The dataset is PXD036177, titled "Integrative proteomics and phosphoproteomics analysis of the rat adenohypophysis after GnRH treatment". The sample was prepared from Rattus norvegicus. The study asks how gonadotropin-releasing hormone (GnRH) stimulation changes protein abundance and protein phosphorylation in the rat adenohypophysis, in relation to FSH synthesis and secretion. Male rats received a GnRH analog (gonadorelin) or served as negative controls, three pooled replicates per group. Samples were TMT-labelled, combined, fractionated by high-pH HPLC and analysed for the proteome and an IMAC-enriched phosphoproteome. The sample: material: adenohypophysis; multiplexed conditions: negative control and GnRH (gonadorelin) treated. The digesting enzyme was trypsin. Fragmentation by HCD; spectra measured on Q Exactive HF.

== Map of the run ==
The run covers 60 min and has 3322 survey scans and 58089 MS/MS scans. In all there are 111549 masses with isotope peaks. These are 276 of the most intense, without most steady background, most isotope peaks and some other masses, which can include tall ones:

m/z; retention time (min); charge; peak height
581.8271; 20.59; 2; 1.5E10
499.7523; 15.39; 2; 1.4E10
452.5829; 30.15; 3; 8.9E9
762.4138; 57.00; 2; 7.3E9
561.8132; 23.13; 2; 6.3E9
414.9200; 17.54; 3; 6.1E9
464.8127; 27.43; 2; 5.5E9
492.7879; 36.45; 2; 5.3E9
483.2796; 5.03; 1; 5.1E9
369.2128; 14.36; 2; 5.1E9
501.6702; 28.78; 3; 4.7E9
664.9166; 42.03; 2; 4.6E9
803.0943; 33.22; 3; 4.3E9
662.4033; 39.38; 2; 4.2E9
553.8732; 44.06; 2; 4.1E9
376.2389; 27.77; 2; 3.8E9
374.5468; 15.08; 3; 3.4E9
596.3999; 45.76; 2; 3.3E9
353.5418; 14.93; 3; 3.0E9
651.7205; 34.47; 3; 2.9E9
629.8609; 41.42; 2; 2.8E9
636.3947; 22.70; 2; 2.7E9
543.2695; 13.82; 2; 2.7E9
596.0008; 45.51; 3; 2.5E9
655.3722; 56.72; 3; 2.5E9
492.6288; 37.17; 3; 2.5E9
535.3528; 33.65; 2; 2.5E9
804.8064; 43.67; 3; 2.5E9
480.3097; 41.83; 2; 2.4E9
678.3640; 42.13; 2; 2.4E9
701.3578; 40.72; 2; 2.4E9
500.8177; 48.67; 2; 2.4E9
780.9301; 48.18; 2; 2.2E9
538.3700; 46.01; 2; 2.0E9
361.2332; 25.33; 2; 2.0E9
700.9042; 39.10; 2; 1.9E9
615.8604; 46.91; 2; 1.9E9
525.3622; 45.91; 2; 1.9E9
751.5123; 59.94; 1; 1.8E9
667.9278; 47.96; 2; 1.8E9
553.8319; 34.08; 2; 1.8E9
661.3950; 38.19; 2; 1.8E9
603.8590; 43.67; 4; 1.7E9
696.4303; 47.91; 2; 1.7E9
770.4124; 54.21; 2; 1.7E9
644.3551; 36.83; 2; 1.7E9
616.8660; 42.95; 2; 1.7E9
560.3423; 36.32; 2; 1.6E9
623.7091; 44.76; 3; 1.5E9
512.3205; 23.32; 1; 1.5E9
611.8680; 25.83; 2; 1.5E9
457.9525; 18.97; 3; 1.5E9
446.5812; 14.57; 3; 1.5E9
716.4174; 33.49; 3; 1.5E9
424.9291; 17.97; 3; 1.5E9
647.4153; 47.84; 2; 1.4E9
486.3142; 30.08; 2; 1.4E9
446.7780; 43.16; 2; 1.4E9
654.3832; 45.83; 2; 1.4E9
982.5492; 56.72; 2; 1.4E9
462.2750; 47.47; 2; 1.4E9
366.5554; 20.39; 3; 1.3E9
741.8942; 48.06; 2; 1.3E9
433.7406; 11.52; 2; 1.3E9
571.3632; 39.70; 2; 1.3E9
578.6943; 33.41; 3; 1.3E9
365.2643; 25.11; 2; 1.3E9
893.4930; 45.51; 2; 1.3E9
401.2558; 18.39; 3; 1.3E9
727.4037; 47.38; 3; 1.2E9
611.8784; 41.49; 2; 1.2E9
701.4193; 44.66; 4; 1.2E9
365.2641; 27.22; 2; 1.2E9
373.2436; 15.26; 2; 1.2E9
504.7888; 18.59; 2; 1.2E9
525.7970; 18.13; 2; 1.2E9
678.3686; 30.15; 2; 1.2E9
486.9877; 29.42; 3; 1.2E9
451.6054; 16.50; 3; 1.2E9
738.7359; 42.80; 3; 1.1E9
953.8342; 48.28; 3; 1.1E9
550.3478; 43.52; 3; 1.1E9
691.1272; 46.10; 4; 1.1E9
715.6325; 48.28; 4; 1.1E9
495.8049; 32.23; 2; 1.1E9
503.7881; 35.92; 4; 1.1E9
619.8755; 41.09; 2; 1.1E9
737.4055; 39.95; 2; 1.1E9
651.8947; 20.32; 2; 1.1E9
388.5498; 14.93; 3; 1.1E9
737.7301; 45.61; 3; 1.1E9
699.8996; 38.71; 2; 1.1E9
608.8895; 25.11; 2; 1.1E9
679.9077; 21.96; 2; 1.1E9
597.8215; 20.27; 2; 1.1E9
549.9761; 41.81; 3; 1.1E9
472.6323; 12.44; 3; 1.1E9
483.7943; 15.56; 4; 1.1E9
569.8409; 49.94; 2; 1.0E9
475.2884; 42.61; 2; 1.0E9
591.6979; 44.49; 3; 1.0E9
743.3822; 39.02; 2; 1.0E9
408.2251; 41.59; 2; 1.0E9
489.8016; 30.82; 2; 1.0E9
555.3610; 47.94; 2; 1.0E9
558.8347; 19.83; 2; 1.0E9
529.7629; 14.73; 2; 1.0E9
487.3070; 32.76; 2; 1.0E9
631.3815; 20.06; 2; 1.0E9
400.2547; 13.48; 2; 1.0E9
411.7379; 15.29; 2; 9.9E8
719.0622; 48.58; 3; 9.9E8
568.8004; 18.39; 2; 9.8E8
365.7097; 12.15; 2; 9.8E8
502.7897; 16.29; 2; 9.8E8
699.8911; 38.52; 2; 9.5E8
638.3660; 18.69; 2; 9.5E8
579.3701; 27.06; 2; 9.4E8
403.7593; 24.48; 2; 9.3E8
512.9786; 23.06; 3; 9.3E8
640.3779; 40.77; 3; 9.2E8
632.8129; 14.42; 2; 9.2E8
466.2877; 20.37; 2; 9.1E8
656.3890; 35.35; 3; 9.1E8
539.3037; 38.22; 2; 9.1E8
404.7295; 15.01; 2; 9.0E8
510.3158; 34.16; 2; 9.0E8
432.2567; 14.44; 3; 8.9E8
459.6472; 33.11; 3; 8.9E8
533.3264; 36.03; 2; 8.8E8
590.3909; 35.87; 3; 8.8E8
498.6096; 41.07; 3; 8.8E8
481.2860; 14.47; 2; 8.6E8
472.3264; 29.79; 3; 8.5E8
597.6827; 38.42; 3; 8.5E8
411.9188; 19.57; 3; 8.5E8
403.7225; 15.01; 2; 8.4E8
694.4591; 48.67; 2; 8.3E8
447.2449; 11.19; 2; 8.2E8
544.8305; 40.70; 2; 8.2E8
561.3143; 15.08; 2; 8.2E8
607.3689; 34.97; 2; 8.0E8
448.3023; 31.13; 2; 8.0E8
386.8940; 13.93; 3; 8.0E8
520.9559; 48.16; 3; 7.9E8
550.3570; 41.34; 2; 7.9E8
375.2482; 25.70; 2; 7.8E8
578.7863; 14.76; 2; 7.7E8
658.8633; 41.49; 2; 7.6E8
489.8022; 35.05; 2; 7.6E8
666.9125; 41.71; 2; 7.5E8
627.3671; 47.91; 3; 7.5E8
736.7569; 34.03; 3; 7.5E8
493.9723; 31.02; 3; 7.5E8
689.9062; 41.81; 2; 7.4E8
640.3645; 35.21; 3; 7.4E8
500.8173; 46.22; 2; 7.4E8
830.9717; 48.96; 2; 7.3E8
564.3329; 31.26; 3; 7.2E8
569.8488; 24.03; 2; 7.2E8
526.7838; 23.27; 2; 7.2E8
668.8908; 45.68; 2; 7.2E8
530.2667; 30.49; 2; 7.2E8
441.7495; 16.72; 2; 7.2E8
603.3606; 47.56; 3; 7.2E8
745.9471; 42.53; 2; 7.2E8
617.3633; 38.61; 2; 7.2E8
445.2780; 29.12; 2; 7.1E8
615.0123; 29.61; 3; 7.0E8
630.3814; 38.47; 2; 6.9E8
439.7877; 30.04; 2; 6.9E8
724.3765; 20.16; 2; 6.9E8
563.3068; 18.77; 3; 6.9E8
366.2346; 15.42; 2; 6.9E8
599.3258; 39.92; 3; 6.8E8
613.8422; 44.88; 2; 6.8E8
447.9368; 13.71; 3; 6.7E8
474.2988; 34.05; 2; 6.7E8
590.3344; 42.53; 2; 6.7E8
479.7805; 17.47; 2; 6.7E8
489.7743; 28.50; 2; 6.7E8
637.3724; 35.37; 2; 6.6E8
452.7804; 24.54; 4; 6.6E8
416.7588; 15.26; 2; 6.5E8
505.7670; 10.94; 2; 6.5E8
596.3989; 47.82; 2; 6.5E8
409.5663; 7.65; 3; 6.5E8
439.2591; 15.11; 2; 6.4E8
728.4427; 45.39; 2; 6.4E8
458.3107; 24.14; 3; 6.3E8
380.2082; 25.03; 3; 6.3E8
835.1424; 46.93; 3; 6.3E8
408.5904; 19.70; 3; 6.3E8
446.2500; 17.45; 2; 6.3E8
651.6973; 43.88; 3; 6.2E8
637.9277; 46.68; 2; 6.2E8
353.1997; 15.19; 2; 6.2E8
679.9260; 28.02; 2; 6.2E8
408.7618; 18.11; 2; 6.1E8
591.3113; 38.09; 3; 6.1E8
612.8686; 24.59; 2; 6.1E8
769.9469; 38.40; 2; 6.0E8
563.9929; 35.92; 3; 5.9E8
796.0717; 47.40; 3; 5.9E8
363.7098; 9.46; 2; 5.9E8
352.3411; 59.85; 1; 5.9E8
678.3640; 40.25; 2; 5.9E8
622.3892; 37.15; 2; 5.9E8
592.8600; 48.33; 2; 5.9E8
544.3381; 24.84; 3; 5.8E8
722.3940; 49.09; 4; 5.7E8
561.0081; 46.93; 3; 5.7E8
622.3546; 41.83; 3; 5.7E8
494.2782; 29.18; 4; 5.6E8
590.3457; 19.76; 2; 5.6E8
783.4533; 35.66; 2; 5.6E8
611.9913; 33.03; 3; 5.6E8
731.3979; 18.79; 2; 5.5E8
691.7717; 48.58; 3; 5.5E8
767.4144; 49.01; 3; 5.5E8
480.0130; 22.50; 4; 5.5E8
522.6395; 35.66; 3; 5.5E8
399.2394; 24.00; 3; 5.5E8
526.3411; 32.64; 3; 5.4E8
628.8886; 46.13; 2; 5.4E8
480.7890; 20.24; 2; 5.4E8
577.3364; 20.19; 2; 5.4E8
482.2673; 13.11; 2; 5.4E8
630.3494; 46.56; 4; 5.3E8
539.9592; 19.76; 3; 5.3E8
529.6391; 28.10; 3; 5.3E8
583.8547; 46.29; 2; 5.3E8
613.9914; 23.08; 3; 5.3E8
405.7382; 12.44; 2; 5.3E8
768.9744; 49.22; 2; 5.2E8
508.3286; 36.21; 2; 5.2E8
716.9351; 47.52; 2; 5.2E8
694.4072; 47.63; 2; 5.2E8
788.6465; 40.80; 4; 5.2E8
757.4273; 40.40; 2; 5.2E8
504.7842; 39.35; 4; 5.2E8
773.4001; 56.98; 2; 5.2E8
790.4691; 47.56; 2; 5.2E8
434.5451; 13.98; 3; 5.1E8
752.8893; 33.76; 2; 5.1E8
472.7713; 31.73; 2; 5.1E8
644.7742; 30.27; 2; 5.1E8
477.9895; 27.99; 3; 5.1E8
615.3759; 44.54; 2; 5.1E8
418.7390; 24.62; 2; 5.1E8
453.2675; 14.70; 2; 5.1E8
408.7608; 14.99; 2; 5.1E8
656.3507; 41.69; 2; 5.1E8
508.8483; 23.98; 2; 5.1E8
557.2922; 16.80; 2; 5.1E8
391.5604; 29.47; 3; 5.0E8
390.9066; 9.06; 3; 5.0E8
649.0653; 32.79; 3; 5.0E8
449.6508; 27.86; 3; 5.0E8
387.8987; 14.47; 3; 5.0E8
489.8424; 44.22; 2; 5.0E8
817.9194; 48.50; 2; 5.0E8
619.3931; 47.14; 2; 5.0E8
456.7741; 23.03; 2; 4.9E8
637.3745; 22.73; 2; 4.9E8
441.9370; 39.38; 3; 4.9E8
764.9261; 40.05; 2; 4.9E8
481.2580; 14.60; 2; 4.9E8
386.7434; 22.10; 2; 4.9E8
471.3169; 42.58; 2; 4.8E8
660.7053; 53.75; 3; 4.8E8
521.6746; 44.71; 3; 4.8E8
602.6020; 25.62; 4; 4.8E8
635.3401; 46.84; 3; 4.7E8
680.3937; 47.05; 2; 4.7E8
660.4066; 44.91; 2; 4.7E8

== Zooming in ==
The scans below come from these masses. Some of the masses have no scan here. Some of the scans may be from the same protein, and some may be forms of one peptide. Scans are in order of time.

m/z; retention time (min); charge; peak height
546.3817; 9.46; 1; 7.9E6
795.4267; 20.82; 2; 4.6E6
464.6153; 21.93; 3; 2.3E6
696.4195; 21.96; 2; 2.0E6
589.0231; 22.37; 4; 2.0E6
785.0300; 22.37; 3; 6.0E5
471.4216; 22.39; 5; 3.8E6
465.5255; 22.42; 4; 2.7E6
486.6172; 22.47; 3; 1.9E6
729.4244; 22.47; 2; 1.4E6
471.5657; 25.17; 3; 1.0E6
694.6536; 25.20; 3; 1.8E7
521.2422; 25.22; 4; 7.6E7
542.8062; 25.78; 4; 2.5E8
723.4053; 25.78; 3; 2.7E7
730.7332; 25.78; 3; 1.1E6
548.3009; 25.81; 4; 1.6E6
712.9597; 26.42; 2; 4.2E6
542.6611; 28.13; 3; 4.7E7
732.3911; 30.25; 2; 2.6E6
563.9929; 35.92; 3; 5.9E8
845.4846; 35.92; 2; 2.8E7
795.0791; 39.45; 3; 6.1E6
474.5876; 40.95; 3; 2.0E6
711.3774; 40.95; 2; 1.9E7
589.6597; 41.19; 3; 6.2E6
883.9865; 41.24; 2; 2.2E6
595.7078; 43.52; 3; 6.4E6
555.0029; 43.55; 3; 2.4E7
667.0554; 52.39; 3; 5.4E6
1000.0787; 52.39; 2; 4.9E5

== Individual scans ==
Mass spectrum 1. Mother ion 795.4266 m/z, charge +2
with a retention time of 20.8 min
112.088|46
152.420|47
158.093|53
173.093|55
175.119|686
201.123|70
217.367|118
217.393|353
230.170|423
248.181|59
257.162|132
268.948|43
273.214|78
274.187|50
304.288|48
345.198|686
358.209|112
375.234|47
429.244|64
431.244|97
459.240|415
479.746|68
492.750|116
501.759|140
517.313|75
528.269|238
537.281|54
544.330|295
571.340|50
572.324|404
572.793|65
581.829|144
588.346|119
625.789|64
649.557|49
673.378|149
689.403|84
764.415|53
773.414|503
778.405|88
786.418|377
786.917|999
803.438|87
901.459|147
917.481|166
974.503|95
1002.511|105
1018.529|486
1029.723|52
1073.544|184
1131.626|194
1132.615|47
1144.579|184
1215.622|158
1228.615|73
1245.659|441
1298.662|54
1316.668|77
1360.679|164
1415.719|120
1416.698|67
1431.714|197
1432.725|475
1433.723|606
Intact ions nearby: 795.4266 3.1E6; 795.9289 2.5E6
What each peak is: {"175.119": "y1 +R", "274.187": "y2 +V", "375.234": "y3 +T", "517.313": "y5 +AA", "588.346": "y6 +A", "689.403": "y7 +T", "803.438": "y8 +N", "917.481": "y9 +N", "1018.529": "y10 +T", "1131.626": "y11 +I", "1245.659": "y12 +N", "345.198": "b1 +(+229.16)-D", "459.240": "b2 +N", "572.324": "b3 +I", "673.378": "b4 +T", "901.459": "b6 +NN", "1002.511": "b7 +T", "1073.544": "b8 +A", "1144.579": "b9 +A", "1215.622": "b10 +A", "1316.668": "b11 +T", "1415.719": "b12 +V", "158.093": "y1-NH3", "257.162": "y2-NH3", "358.209": "y3-NH3", "429.244": "y4-NH3", "1228.615": "y12-NH3", "1298.662": "b11-H2O", "431.244": "a2", "544.330": "a3", "786.418": "p-H2O(2+)", "786.917": "p-NH3(2+)", "173.093": "internal TA", "201.123": "internal TV", "112.088": "imm R-NH3", "230.170": "intact tag"}
Top candidate: (+229.16)-DNITNNTAAATVR 99%
Protein: Protein MON2 homolog (Mon2, D3ZCG3)

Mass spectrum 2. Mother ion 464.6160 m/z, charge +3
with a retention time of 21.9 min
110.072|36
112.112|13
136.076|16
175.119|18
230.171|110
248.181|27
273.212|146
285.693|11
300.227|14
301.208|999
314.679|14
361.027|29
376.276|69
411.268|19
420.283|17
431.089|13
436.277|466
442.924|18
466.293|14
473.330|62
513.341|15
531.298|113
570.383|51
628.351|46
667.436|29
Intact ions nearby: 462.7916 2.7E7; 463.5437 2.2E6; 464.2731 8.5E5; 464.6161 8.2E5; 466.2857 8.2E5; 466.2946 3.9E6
What each peak is: {"376.276": "y1 +K(+229.16)", "473.330": "y2 +P", "570.383": "y3 +P", "285.693": "y3(2+)", "667.436": "y4 +P", "301.208": "b1 +(+229.16)-A", "531.298": "b3 +TE", "628.351": "b4 +P", "273.212": "a1", "230.171": "intact tag"}
Top candidate: (+229.16)-ATEPPPPPK(+229.16) 99%
Protein: Cyclin-K (Ccnk, A1L1L5)

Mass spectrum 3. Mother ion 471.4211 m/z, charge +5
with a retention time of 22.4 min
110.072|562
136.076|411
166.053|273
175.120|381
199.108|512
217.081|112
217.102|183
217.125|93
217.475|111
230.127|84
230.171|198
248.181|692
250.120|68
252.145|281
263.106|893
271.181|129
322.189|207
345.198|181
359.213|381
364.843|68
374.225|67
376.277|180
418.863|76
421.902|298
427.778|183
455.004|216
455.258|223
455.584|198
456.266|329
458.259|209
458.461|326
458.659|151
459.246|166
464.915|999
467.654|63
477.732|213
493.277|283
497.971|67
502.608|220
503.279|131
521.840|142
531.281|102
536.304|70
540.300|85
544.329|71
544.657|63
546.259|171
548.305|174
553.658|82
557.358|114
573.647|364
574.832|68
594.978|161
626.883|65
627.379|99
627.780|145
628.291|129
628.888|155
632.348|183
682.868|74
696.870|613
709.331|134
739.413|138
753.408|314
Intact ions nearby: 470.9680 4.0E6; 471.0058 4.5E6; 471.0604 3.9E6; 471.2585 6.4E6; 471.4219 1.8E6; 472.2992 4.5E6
What each peak is: {"175.120": "y1 +R", "477.732": "y7(2+)", "546.259": "y8(2+) +H", "627.780": "y9(2+) +Y", "418.863": "y9(3+)", "709.331": "y10(2+) +Y", "345.198": "b1 +(+229.16)-D", "531.281": "b2 +W", "503.279": "a2", "110.072": "imm H", "136.076": "imm Y", "230.171": "intact tag"}
Top candidate: (+229.16)-DWQNYYYHHQQDRDR 99%
Protein: Heterogeneous nuclear ribonucleoprotein U-like protein 2 (Hnrnpul2, A6HZV0)

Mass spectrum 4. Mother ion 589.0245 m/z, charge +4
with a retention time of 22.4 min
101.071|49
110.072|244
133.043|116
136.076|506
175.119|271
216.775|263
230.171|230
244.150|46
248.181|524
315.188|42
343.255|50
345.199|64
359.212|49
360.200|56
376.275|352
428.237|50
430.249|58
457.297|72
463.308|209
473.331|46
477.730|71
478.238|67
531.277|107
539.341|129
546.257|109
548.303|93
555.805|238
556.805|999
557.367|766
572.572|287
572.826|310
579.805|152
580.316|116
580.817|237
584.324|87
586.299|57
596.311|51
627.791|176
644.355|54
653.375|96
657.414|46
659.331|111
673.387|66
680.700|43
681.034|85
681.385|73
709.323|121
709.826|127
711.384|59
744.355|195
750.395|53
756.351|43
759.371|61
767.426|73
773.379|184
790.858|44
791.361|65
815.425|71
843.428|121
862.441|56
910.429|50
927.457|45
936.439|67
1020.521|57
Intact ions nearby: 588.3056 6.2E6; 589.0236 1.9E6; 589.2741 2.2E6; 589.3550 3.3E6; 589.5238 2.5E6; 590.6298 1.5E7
Same neutral mass as scan 3, at another charge and at about the same time. Recurring here: that scan's b1, b2, y1, y7(2+), y8(2+), y9(2+) and y10(2+).
What each peak is: {"175.119": "y1 +R", "477.730": "y7(2+)", "546.257": "y8(2+) +H", "627.791": "y9(2+) +Y", "709.323": "y10(2+) +Y", "790.858": "y11(2+) +Y", "345.199": "b1 +(+229.16)-D", "531.277": "b2 +W", "659.331": "b3 +Q", "773.379": "b4 +N", "936.439": "b5 +Y", "428.237": "y3-H2O", "756.351": "b4-NH3", "101.071": "imm Q", "110.072": "imm H", "136.076": "imm Y", "230.171": "intact tag", "709.826": "y10(2+) isotope", "791.361": "y11(2+) isotope"}
Top candidate: (+229.16)-DWQNYYYHHQQDRDR 99%
Protein: Heterogeneous nuclear ribonucleoprotein U-like protein 2 (Hnrnpul2, A6HZV0)

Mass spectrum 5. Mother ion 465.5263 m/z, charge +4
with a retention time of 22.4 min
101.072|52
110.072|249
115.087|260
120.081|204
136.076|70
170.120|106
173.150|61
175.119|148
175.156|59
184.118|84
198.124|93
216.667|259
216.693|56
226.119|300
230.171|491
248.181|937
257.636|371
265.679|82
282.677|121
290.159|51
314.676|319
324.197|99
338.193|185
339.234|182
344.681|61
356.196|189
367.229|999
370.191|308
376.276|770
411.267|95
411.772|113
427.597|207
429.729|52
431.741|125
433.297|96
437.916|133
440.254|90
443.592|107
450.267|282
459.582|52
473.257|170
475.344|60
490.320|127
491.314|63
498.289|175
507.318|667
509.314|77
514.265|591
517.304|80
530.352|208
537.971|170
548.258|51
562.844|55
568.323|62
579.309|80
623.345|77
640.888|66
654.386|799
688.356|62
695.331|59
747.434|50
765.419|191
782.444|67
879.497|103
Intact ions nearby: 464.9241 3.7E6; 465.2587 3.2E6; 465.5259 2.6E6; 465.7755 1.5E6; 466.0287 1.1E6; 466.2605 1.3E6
What each peak is: nothing assigned
Top candidate: no reliable match

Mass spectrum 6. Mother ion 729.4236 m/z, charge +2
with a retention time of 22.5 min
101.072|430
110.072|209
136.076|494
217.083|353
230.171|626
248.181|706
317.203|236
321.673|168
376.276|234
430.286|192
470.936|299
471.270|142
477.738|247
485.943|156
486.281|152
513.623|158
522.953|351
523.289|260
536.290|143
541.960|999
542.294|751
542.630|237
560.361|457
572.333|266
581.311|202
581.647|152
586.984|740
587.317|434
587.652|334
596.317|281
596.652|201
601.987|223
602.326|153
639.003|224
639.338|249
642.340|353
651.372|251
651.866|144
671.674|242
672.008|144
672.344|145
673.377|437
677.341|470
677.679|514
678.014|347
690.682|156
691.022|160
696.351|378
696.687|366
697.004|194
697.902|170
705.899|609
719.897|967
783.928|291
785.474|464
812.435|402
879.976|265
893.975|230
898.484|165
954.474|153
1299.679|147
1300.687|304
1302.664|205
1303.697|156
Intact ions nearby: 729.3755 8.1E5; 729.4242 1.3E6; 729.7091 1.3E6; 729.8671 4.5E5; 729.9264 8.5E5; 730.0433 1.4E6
What each peak is: {"376.276": "y1 +K(+229.16)", "560.361": "y3 +PS", "785.474": "y5 +PQ", "317.203": "b1 +(+229.16)-S", "430.286": "b2 +L", "673.377": "b4 +NE", "898.484": "b6 +PQ", "101.072": "imm Q", "230.171": "intact tag"}
Top candidate: (+229.16)-SLNEPQPSK(+229.16) 90%
Protein: DNA polymerase lambda (Poll, Q5RKI3)

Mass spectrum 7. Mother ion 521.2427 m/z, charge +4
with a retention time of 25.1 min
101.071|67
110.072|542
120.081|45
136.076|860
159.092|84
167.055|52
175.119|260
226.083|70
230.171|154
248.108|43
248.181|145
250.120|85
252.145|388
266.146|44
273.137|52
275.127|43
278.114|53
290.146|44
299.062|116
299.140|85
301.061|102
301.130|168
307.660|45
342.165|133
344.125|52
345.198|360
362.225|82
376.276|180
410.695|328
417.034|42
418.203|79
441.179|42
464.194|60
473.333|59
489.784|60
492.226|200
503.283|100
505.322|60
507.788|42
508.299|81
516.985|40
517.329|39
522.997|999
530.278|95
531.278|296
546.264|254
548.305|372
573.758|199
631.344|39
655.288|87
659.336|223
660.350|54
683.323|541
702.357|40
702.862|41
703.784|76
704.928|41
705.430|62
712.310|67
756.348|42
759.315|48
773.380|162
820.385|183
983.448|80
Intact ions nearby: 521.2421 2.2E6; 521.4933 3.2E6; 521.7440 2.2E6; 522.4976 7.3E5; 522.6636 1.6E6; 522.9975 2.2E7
Against scan 4, this peptide measures about 271.13 Da lighter. Shared peaks include scan 4's b1, b2, b3, b4 and y1. Shifted by that mass, divided by the ion's charge: that scan's y7(2+) to 342.165 (y5(2+) here), y8(2+) to 410.695 (y6(2+) here), y9(2+) to 492.226 (y7(2+) here), y10(2+) to 573.758 (y8(2+) here), y11(2+) to 655.288 (y9(2+) here).
What each peak is: {"175.119": "y1 +R", "290.146": "y2 +D", "418.203": "y3 +Q", "546.264": "y4 +Q", "683.323": "y5 +H", "342.165": "y5(2+)", "820.385": "y6 +H", "410.695": "y6(2+)", "983.448": "y7 +Y", "492.226": "y7(2+)", "573.758": "y8(2+) +Y", "655.288": "y9(2+) +Y", "712.310": "y10(2+) +N", "345.198": "b1 +(+229.16)-D", "531.278": "b2 +W", "659.336": "b3 +Q", "773.380": "b4 +N", "756.348": "b4-NH3", "503.283": "a2", "631.344": "a3", "516.985": "p-NH3(4+)", "250.120": "internal NY-CO", "273.137": "internal YH-CO", "275.127": "internal HH", "278.114": "internal NY", "301.130": "internal YH", "441.179": "internal NYY", "464.194": "internal YYH", "101.071": "imm Q", "110.072": "imm H", "136.076": "imm Y", "159.092": "imm W", "230.171": "intact tag"}
Top candidate: (+229.16)-DWQNYYYHHQQDR 99%
Protein: Heterogeneous nuclear ribonucleoprotein U-like protein 2 (Hnrnpul2, A6HZV0)

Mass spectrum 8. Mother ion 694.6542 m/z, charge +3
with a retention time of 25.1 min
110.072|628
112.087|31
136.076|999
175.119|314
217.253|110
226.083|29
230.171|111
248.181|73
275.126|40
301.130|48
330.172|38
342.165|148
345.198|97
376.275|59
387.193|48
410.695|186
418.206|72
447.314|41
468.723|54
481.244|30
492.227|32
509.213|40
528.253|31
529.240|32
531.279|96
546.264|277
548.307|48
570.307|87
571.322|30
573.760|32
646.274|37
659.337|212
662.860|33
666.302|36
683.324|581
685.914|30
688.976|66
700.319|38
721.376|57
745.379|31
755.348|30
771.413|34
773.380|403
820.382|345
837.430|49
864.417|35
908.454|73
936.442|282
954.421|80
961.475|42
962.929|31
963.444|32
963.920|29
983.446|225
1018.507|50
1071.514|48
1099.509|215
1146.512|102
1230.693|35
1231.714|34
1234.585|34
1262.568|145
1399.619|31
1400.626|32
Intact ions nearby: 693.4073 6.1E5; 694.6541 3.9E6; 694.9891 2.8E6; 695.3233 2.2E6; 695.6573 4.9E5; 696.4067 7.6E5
Same neutral mass as scan 7, in a different charge state and at about the same time. The peaks in common include scan 7's y4, y5, y5(2+), y6, y6(2+), y7, y7(2+) and y8(2+).
What each peak is: {"175.119": "y1 +R", "418.206": "y3 +QD", "546.264": "y4 +Q", "683.324": "y5 +H", "342.165": "y5(2+)", "820.382": "y6 +H", "410.695": "y6(2+)", "983.446": "y7 +Y", "492.227": "y7(2+)", "1146.512": "y8 +Y", "573.760": "y8(2+)", "345.198": "b1 +(+229.16)-D", "531.279": "b2 +W", "659.337": "b3 +Q", "773.380": "b4 +N", "936.442": "b5 +Y", "1099.509": "b6 +Y", "1262.568": "b7 +Y", "1399.619": "b8 +H", "700.319": "b8(2+)", "954.421": "b12(2+)", "528.253": "y4-H2O", "529.240": "y4-NH3", "666.302": "y5-NH3", "908.454": "a5", "1071.514": "a6", "688.976": "p-NH3(3+)", "275.126": "internal HH", "301.130": "internal YH", "509.213": "internal HQQD", "110.072": "imm H", "112.087": "imm R-NH3", "136.076": "imm Y", "230.171": "intact tag", "1400.626": "b8 isotope"}
Top candidate: (+229.16)-DWQNYYYHHQQDR 99%
Protein: Heterogeneous nuclear ribonucleoprotein U-like protein 2 (Hnrnpul2, A6HZV0)

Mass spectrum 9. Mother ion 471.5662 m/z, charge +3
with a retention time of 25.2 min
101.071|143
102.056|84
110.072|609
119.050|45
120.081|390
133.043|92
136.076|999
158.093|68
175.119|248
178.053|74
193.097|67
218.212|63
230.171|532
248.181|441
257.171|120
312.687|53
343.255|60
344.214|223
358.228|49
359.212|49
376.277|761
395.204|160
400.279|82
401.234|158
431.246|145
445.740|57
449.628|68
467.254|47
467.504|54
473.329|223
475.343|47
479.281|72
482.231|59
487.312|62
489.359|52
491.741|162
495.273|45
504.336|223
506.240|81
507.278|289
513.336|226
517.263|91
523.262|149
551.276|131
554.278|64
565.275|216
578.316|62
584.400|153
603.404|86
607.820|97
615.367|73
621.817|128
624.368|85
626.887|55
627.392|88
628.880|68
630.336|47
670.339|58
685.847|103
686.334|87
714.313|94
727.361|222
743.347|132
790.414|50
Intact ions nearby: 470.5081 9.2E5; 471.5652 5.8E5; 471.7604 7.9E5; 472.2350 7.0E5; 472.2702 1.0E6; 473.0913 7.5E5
What each peak is: {"175.119": "y1 +R", "395.204": "y3 +GY", "523.262": "y4 +Q", "686.334": "y5 +Y", "743.347": "y6 +G", "344.214": "b1 +(+229.16)-N", "507.278": "b2 +Y", "670.339": "b3 +Y", "727.361": "b4 +G", "158.093": "y1-NH3", "506.240": "y4-NH3", "479.281": "a2", "101.071": "imm Q", "136.076": "imm Y", "230.171": "intact tag"}
Top candidate: (+229.16)-NYYGYQGYR 99%
Protein: Heterogeneous nuclear ribonucleoprotein U-like protein 2 (Hnrnpul2, A6HZV0)

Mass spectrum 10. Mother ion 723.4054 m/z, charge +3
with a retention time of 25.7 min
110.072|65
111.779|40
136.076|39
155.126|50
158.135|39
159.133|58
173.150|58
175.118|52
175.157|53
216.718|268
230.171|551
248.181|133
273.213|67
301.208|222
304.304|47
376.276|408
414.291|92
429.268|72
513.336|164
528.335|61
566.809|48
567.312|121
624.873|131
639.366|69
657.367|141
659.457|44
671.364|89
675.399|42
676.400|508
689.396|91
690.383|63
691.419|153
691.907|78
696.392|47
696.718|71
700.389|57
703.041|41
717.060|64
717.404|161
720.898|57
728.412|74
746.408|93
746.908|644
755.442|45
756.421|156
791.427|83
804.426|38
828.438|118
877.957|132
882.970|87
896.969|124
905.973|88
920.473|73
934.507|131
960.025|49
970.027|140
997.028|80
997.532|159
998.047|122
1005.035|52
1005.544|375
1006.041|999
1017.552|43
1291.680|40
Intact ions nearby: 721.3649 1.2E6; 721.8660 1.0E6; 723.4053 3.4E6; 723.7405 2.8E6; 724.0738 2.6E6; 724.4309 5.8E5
What each peak is: {"376.276": "y1 +K(+229.16)", "513.336": "y2 +H", "676.400": "y3 +Y", "791.427": "y4 +D", "920.473": "y5 +E", "639.366": "y6(2+) +K(+229.16)", "720.898": "y7(2+) +Y", "756.421": "y8(2+) +A", "877.957": "y10(2+) +NE", "934.507": "y11(2+) +I", "301.208": "b1 +(+229.16)-A", "414.291": "b2 +I", "528.335": "b3 +N", "728.412": "b5 +EA", "624.873": "b7(2+) +YK(+229.16)", "689.396": "b8(2+) +E", "746.908": "b9(2+) +D", "828.438": "b10(2+) +Y", "896.969": "b11(2+) +H", "273.213": "a1", "717.404": "p-H2O(3+)", "110.072": "imm H", "136.076": "imm Y", "230.171": "intact tag"}
Top candidate: (+229.16)-AINEAYK(+229.16)EDYHK(+229.16) 99%
Protein: Annexin A6 (Anxa6, P48037)

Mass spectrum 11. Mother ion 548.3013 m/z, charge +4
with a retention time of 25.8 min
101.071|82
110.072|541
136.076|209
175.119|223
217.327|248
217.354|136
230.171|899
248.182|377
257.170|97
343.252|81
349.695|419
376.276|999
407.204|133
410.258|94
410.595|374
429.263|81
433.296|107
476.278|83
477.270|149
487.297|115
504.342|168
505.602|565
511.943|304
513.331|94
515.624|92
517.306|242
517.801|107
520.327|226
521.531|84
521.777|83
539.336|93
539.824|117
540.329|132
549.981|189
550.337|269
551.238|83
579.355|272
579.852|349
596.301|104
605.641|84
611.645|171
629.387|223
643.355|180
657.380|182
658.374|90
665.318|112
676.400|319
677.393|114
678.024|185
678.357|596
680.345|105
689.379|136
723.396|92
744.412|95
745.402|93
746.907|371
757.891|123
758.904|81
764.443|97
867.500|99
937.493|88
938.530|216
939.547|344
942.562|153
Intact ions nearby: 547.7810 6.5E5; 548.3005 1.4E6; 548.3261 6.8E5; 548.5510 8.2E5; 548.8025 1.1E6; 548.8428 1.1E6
What each peak is: nothing assigned
Top candidate: unassigned

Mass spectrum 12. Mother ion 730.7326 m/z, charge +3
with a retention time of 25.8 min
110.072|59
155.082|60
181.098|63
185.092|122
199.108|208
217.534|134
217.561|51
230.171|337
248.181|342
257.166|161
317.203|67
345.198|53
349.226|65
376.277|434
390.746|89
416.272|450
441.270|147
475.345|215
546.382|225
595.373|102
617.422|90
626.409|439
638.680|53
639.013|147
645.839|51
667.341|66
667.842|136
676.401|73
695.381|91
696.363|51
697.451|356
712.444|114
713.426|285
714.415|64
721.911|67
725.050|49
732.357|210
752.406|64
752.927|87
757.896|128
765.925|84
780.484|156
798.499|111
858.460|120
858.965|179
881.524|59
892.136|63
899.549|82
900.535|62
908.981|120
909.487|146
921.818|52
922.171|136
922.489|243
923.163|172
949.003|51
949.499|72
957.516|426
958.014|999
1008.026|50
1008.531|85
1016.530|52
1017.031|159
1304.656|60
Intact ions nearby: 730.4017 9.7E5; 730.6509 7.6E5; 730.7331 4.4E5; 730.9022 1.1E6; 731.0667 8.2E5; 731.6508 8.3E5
What each peak is: nothing assigned
Top candidate: no reliable match

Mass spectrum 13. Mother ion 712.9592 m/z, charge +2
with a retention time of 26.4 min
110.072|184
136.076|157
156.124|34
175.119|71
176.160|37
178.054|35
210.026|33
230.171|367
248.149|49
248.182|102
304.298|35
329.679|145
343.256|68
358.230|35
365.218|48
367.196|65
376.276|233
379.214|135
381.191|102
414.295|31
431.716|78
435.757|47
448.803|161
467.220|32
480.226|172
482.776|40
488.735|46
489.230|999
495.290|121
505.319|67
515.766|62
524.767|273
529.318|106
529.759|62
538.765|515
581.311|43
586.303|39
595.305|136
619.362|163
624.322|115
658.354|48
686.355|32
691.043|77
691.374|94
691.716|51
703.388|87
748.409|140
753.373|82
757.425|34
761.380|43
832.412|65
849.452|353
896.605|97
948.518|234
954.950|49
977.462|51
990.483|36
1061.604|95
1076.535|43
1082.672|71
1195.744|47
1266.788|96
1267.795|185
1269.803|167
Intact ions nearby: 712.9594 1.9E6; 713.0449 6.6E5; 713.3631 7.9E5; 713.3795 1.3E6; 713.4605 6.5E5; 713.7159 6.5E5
What each peak is: nothing assigned
Top candidate: no reliable match
Part of the spectrum fits: (+229.16)-YGSSHTDVIVTENEK(+229.16), 3+, precursor 713.05. Ions: y1 376.276, y2 505.319, y3 619.362, b4 624.322, y4 748.409, b5 761.380, y5 849.452, y6 948.518, y7 1061.604

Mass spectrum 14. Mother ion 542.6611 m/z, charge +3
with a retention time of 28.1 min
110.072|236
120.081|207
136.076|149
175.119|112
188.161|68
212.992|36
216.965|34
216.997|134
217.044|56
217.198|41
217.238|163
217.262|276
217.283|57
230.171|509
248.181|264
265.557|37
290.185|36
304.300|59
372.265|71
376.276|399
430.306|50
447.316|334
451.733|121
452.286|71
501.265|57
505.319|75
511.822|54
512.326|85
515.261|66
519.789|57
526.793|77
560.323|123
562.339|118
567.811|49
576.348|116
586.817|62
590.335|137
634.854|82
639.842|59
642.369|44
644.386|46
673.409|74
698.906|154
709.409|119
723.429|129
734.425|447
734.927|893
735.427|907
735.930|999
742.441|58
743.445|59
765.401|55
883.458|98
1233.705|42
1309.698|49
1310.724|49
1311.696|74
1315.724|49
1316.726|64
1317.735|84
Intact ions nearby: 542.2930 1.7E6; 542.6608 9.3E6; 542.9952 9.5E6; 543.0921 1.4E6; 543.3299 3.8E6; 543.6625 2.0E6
What each peak is: {"376.276": "y1 +K(+229.16)", "447.316": "y2 +A", "576.348": "y3 +E", "723.429": "y4 +F", "883.458": "y5 +C(+57.02)", "372.265": "b3(2+) +(+229.16)-GK(+229.16)V", "452.286": "b4(2+) +C(+57.02)", "590.335": "b6(2+) +FE", "120.081": "imm F", "230.171": "intact tag"}
Top candidate: (+229.16)-GK(+229.16)VC(+57.02)FEAK(+229.16) 99%
Protein: Heterogeneous nuclear ribonucleoprotein U-like protein 2 (Hnrnpul2, A6HZV0)

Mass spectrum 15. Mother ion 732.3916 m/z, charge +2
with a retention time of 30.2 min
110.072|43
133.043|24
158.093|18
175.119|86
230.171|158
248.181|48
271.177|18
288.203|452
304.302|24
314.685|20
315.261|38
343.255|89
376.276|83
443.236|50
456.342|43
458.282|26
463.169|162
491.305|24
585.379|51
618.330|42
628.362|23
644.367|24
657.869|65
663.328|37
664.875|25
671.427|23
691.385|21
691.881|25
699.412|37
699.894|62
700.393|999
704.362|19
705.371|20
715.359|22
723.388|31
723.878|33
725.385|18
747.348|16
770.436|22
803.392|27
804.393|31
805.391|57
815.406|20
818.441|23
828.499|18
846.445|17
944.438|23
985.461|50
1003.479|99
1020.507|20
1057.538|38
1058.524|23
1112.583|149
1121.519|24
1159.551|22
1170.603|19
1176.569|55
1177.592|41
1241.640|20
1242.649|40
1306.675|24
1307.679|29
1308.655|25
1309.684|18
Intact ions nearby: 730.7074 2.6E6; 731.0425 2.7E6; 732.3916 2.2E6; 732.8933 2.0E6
What each peak is: {"175.119": "y1 +R", "288.203": "y2 +L", "618.330": "y5 +QSD", "1121.519": "y9", "343.255": "b1 +(+229.16)-L", "456.342": "b2 +L", "585.379": "b3 +E", "699.412": "b4 +N", "846.445": "b5 +M(+15.99)", "1176.569": "b8 +QSD", "158.093": "y1-NH3", "271.177": "y2-NH3", "747.348": "y6-H2O", "944.438": "y8-CH4SO", "1112.583": "b8-CH4SO", "1159.551": "b8-NH3", "315.261": "a1", "671.427": "a4", "700.393": "p-CH4SO(2+)", "723.388": "p-H2O(2+)", "723.878": "p-NH3(2+)", "230.171": "intact tag"}
Top candidate: (+229.16)-LLENM(+15.99)QSDLR 99%
Protein: Protein MON2 homolog (Mon2, D3ZCG3)

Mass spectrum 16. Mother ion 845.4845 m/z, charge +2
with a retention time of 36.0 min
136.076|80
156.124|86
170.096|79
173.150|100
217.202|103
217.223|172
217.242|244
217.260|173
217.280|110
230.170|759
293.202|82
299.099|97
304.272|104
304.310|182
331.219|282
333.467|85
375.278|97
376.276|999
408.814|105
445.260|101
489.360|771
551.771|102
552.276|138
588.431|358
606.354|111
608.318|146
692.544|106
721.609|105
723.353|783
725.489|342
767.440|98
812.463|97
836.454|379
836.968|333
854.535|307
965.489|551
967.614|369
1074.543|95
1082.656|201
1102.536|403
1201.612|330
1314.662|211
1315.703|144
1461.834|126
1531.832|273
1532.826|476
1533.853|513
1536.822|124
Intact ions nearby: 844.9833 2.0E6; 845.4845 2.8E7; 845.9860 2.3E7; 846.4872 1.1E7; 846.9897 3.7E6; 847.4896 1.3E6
What each peak is: {"376.276": "y1 +K(+229.16)", "489.360": "y2 +I", "588.431": "y3 +V", "725.489": "y4 +H", "854.535": "y5 +E", "967.614": "y6 +I", "1082.656": "y7 +D", "331.219": "b1 +(+229.16)-T", "445.260": "b2 +N", "608.318": "b3 +Y", "723.353": "b4 +D", "965.489": "b6 +IE", "1102.536": "b7 +H", "551.771": "b7(2+)", "1201.612": "b8 +V", "1074.543": "a7", "836.968": "p-NH3(2+)", "136.076": "imm Y", "230.170": "intact tag", "552.276": "b7(2+) isotope"}
Top candidate: (+229.16)-TNYDIEHVIK(+229.16) 99%
Protein: Annexin A6 (Anxa6, P48037)

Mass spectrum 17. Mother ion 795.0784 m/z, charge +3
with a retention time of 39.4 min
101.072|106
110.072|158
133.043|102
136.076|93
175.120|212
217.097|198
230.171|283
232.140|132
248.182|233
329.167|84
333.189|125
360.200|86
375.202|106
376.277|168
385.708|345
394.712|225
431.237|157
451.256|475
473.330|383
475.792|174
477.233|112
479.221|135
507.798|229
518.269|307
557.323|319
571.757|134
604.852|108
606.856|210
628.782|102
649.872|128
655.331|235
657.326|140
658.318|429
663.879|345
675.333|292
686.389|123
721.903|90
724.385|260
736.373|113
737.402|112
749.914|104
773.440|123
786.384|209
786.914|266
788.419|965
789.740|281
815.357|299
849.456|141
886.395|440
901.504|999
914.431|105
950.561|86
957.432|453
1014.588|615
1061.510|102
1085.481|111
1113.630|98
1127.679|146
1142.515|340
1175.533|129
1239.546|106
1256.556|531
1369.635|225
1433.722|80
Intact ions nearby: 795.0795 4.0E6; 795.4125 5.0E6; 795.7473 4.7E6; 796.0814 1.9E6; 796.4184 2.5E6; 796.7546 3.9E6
What each peak is: {"175.120": "y1 +R", "232.140": "y2 +G", "360.200": "y3 +Q", "431.237": "y4 +A", "518.269": "y5 +S", "655.331": "y6 +H", "815.357": "y7 +C(+57.02)", "886.395": "y8 +A", "957.432": "y9 +A", "479.221": "y9(2+)", "1085.481": "y10 +Q", "1142.515": "y11 +G", "571.757": "y11(2+)", "1256.556": "y12 +N", "628.782": "y12(2+)", "1369.635": "y13 +L", "477.233": "b2 +(+229.16)-C(+57.02)S", "675.333": "b4 +PT", "788.419": "b5 +L", "901.504": "b6 +L", "1014.588": "b7 +L", "1127.679": "b8 +L", "657.326": "b4-H2O", "101.072": "imm Q", "110.072": "imm H", "133.043": "imm C(cam)", "230.171": "intact tag"}
Top candidate: (+229.16)-C(+57.02)SPTLLLLNGQAAC(+57.02)HSAQGR 99%
Protein: Coatomer subunit epsilon (Cope, A6KA59)

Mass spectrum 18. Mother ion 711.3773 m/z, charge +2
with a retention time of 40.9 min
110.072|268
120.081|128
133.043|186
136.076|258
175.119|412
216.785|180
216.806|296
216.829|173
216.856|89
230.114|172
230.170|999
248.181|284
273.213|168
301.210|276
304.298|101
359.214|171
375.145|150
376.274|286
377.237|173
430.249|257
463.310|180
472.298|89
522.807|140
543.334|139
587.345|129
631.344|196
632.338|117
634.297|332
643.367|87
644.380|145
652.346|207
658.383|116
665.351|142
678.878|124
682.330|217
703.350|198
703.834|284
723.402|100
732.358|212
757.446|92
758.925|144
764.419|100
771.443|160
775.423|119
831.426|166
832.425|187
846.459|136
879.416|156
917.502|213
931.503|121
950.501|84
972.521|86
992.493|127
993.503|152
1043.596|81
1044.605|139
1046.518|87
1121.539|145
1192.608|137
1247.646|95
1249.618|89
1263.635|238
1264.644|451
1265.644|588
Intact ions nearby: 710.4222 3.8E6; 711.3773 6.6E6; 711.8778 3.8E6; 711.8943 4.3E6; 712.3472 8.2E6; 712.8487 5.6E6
What each peak is: {"175.119": "y1 +R", "879.416": "y8", "992.493": "y9 +L", "1121.539": "y10 +E", "301.210": "b1 +(+229.16)-A", "430.249": "b2 +E", "543.334": "b3 +L", "644.380": "b4 +T", "775.423": "b5 +M", "846.459": "b6 +A", "917.502": "b7 +A", "375.145": "y3-NH3", "273.213": "a1", "133.043": "imm C(cam)", "230.170": "intact tag", "993.503": "y9 isotope"}
Top candidate: (+229.16)-AELTMAALC(+57.02)GR 99%
Protein: Protein MON2 homolog (Mon2, D3ZCG3)
Probable second peptide in the scan: (+229.16)-ELWVC(+57.02)EK(+229.16), 2+, precursor 711.40. Ions: y1 376.274, b2 472.298, y3 665.351, b4 757.446, y4 764.419, y5 950.501, b6 1046.518

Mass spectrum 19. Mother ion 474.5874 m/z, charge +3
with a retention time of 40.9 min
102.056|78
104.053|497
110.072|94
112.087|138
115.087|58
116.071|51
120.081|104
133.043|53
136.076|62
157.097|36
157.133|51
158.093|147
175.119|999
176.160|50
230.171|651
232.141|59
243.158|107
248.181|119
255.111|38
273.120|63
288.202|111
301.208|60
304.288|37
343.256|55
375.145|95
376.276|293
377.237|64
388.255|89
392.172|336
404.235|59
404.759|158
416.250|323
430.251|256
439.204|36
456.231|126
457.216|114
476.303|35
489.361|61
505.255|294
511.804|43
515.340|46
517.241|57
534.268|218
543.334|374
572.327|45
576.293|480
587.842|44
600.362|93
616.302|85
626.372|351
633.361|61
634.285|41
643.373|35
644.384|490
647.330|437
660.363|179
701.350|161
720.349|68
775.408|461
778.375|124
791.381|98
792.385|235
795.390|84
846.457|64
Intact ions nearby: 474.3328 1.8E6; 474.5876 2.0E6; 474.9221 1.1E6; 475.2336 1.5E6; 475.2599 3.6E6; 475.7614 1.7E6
The same neutral mass as scan 18, in a different charge state and at about the same time. Shared peaks include that scan's b1, b2, b3, b4, b6 and y1.
What each peak is: {"175.119": "y1 +R", "232.141": "y2 +G", "392.172": "y3 +C(+57.02)", "505.255": "y4 +L", "576.293": "y5 +A", "647.330": "y6 +A", "778.375": "y7 +M", "301.208": "b1 +(+229.16)-A", "430.251": "b2 +E", "543.334": "b3 +L", "644.384": "b4 +T", "846.457": "b6 +MA", "158.093": "y1-NH3", "375.145": "y3-NH3", "626.372": "b4-H2O", "515.340": "a3", "102.056": "imm E", "104.053": "imm M", "112.087": "imm R-NH3", "133.043": "imm C(cam)", "230.171": "intact tag"}
Top candidate: (+229.16)-AELTMAALC(+57.02)GR 99%
Protein: Protein MON2 homolog (Mon2, D3ZCG3)

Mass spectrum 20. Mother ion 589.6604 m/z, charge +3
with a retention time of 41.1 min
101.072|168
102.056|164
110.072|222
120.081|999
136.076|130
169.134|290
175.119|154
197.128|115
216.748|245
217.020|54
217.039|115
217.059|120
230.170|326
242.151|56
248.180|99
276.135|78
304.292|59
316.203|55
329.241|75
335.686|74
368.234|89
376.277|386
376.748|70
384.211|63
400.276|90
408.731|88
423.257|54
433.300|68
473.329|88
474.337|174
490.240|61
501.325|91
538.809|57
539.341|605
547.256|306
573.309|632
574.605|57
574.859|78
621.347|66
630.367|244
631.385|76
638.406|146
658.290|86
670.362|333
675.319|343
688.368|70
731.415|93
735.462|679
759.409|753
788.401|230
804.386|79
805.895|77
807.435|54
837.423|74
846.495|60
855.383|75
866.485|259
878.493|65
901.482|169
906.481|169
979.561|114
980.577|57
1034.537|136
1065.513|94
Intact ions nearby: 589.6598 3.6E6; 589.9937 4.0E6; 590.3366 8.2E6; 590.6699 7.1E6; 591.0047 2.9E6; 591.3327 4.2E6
What each peak is: {"175.119": "y1 +R", "490.240": "y4 +NSN", "547.256": "y5 +G", "675.319": "y6 +Q", "788.401": "y7 +I", "901.482": "y8 +L", "573.309": "b3 +(+229.16)-DID", "670.362": "b4 +P", "866.485": "b6 +PV", "979.561": "b7 +L", "658.290": "y6-NH3", "101.072": "imm Q", "230.170": "intact tag"}
Top candidate: (+229.16)-DIDPPVLIQGNSNR 99%
Protein: Protein MON2 homolog (Mon2, D3ZCG3)

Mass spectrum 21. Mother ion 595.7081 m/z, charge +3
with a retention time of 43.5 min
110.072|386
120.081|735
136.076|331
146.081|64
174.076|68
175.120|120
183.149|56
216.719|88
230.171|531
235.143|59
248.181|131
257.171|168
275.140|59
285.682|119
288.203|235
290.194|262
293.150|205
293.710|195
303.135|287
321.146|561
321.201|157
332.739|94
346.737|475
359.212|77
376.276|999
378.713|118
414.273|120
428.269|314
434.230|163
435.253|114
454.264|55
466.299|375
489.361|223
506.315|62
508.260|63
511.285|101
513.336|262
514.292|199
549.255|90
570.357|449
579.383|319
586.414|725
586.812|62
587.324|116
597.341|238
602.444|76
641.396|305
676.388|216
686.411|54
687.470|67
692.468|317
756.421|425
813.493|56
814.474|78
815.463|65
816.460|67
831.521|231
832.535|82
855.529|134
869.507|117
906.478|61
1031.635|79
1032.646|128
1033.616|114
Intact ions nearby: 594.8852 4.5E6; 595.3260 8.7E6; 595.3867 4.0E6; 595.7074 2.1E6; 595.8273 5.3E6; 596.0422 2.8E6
What each peak is: {"376.276": "y1 +K(+229.16)", "489.361": "y2 +L", "586.414": "y3 +P", "293.710": "y3(2+)", "831.521": "y6 +GST", "466.299": "b2 +(+229.16)-VH", "579.383": "b3 +I", "290.194": "b3(2+)", "692.468": "b4 +L", "346.737": "b4(2+)", "855.529": "b5 +Y", "428.269": "b5(2+)", "506.315": "b7(2+) +VG", "110.072": "imm H", "136.076": "imm Y", "230.171": "intact tag"}
Top candidate: (+229.16)-VHILYVGSTPLK(+229.16) 99%
Protein: Exosome complex component CSL4 (Exosc1, A6JH93)

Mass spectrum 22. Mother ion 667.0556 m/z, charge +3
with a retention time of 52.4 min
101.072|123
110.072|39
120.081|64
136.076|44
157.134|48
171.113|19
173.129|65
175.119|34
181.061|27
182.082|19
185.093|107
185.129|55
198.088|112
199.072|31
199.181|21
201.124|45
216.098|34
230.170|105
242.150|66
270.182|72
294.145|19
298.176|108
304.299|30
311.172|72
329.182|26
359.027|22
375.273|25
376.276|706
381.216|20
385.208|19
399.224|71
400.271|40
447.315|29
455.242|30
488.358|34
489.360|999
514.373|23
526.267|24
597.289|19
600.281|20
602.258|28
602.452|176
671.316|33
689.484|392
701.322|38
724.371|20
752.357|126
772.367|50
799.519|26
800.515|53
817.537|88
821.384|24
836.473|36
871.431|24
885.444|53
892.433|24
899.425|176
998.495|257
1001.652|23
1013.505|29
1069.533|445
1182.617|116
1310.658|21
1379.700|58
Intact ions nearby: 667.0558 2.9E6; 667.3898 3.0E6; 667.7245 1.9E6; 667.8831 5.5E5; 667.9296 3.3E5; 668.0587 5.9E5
What each peak is: {"376.276": "y1 +K(+229.16)", "489.360": "y2 +L", "602.452": "y3 +L", "689.484": "y4 +S", "817.537": "y5 +Q", "1001.652": "y7 +AL", "185.093": "b2 +(+42.01)-AA", "298.176": "b3 +L", "399.224": "b4 +T", "752.357": "b7 +SEH", "899.425": "b8 +F", "998.495": "b9 +V", "1069.533": "b10 +A", "1182.617": "b11 +L", "799.519": "y5-H2O", "800.515": "y5-NH3", "400.271": "y5-H2O(2+)", "381.216": "b4-H2O", "597.289": "b6-H2O", "526.267": "b10-H2O(2+)", "1379.700": "b13-H2O", "270.182": "a3", "871.431": "a8", "157.134": "internal AL-CO", "171.113": "internal VA", "173.129": "internal SL-CO", "185.129": "internal AL", "198.088": "internal QS-H2O", "201.124": "internal SL", "216.098": "internal QS", "242.150": "internal LQ", "311.172": "internal LQS-H2O", "329.182": "internal LQS", "455.242": "internal HFVA", "101.072": "imm Q", "110.072": "imm H", "120.081": "imm F", "230.170": "intact tag"}
Top candidate: (+42.01)-AALTSEHFVALQSLLK(+229.16) 99%
Protein: COMM domain containing 9 (Commd9, A0ABK0LAQ1)

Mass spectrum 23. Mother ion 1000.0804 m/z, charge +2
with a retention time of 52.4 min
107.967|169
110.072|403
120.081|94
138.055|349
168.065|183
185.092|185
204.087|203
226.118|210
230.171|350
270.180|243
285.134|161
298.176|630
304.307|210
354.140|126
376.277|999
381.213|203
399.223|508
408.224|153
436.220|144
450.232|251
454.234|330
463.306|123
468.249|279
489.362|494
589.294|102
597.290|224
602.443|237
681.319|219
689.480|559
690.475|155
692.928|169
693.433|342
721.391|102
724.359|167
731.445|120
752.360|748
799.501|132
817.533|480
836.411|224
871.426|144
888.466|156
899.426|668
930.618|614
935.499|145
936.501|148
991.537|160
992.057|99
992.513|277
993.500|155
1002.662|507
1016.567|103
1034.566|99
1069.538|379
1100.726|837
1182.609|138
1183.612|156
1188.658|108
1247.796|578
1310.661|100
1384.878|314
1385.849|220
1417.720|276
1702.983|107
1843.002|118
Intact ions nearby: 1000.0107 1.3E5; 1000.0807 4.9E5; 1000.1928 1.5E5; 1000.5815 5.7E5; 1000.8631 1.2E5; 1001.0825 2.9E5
Same neutral mass as scan 22, at another charge and at about the same time. Recurring here: scan 22's b8, b10, b11, y1, y2, y3, y4 and y5.
What each peak is: {"376.277": "y1 +K(+229.16)", "489.362": "y2 +L", "602.443": "y3 +L", "689.480": "y4 +S", "817.533": "y5 +Q", "930.618": "y6 +L", "1100.726": "y8 +VA", "1247.796": "y9 +F", "692.928": "y10(2+) +H", "185.092": "b2 +(+42.01)-AA", "298.176": "b3 +L", "399.223": "b4 +T", "752.360": "b7 +SEH", "899.426": "b8 +F", "1069.538": "b10 +VA", "1182.609": "b11 +L", "1310.661": "b12 +Q", "381.213": "b4-H2O", "468.249": "b5-H2O", "597.290": "b6-H2O", "270.180": "a3", "724.359": "a7", "871.426": "a8", "285.134": "internal HF", "354.140": "internal SEH", "110.072": "imm H", "120.081": "imm F", "230.171": "intact tag", "1183.612": "b11 isotope"}
Top candidate: (+42.01)-AALTSEHFVALQSLLK(+229.16) 99%
Protein: COMM domain containing 9 (Commd9, A0ABK0LAQ1)

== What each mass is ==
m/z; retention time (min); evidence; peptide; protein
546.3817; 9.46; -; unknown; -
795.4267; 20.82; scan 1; (+229.16)-DNITNNTAAATVR; Mon2
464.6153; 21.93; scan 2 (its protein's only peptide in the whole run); (+229.16)-ATEPPPPPK(+229.16); Ccnk (rests on one peptide)
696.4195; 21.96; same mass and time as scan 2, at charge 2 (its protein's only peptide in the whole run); (+229.16)-ATEPPPPPK(+229.16); Ccnk (rests on one peptide)
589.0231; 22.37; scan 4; (+229.16)-DWQNYYYHHQQDRDR; Hnrnpul2
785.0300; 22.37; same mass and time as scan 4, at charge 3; (+229.16)-DWQNYYYHHQQDRDR; Hnrnpul2
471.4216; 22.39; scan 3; (+229.16)-DWQNYYYHHQQDRDR; Hnrnpul2
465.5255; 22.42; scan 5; unknown; -
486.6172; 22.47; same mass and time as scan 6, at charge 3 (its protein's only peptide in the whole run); (+229.16)-SLNEPQPSK(+229.16); Poll (rests on one peptide)
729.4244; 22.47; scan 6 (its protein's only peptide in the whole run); (+229.16)-SLNEPQPSK(+229.16); Poll (rests on one peptide)
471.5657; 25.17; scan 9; (+229.16)-NYYGYQGYR; Hnrnpul2
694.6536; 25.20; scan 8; (+229.16)-DWQNYYYHHQQDR; Hnrnpul2
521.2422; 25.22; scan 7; (+229.16)-DWQNYYYHHQQDR; Hnrnpul2
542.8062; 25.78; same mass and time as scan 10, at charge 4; (+229.16)-AINEAYK(+229.16)EDYHK(+229.16); Anxa6
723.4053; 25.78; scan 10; (+229.16)-AINEAYK(+229.16)EDYHK(+229.16); Anxa6
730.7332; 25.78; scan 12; unknown; -
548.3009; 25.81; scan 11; unknown; -
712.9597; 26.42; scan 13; unknown; -
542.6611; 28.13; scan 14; (+229.16)-GK(+229.16)VC(+57.02)FEAK(+229.16); Hnrnpul2
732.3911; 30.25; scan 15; (+229.16)-LLENM(+15.99)QSDLR; Mon2
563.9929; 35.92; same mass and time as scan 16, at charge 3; (+229.16)-TNYDIEHVIK(+229.16); Anxa6
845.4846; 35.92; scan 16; (+229.16)-TNYDIEHVIK(+229.16); Anxa6
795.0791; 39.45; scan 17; (+229.16)-C(+57.02)SPTLLLLNGQAAC(+57.02)HSAQGR; Cope
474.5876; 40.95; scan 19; (+229.16)-AELTMAALC(+57.02)GR; Mon2
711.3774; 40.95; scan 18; (+229.16)-AELTMAALC(+57.02)GR; Mon2
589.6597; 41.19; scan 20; (+229.16)-DIDPPVLIQGNSNR; Mon2
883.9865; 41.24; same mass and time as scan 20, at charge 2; (+229.16)-DIDPPVLIQGNSNR; Mon2
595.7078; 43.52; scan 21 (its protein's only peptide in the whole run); (+229.16)-VHILYVGSTPLK(+229.16); Exosc1 (rests on one peptide)
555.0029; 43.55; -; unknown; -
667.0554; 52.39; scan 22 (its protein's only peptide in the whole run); (+42.01)-AALTSEHFVALQSLLK(+229.16); Commd9 (rests on one peptide)
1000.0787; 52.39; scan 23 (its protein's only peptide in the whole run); (+42.01)-AALTSEHFVALQSLLK(+229.16); Commd9 (rests on one peptide)

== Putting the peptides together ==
- Scans 1, 15, 18, 19 and 20: 4 peptides of Protein MON2 homolog (Mon2, D3ZCG3). These scans cover residues 13-22, 158-170, 189-202 and 581-591 of its 1715 residues.
- Scans 3, 4, 7, 8, 9 and 14: 4 peptides of Heterogeneous nuclear ribonucleoprotein U-like protein 2 (Hnrnpul2, A6HZV0). These scans cover residues 301-308, 732-746 and 750-758 of its 758 residues.
- Scans 10 and 16: 2 peptides of Annexin A6 (Anxa6, P48037). These scans cover residues 472-483 and 570-579 of its 673 residues.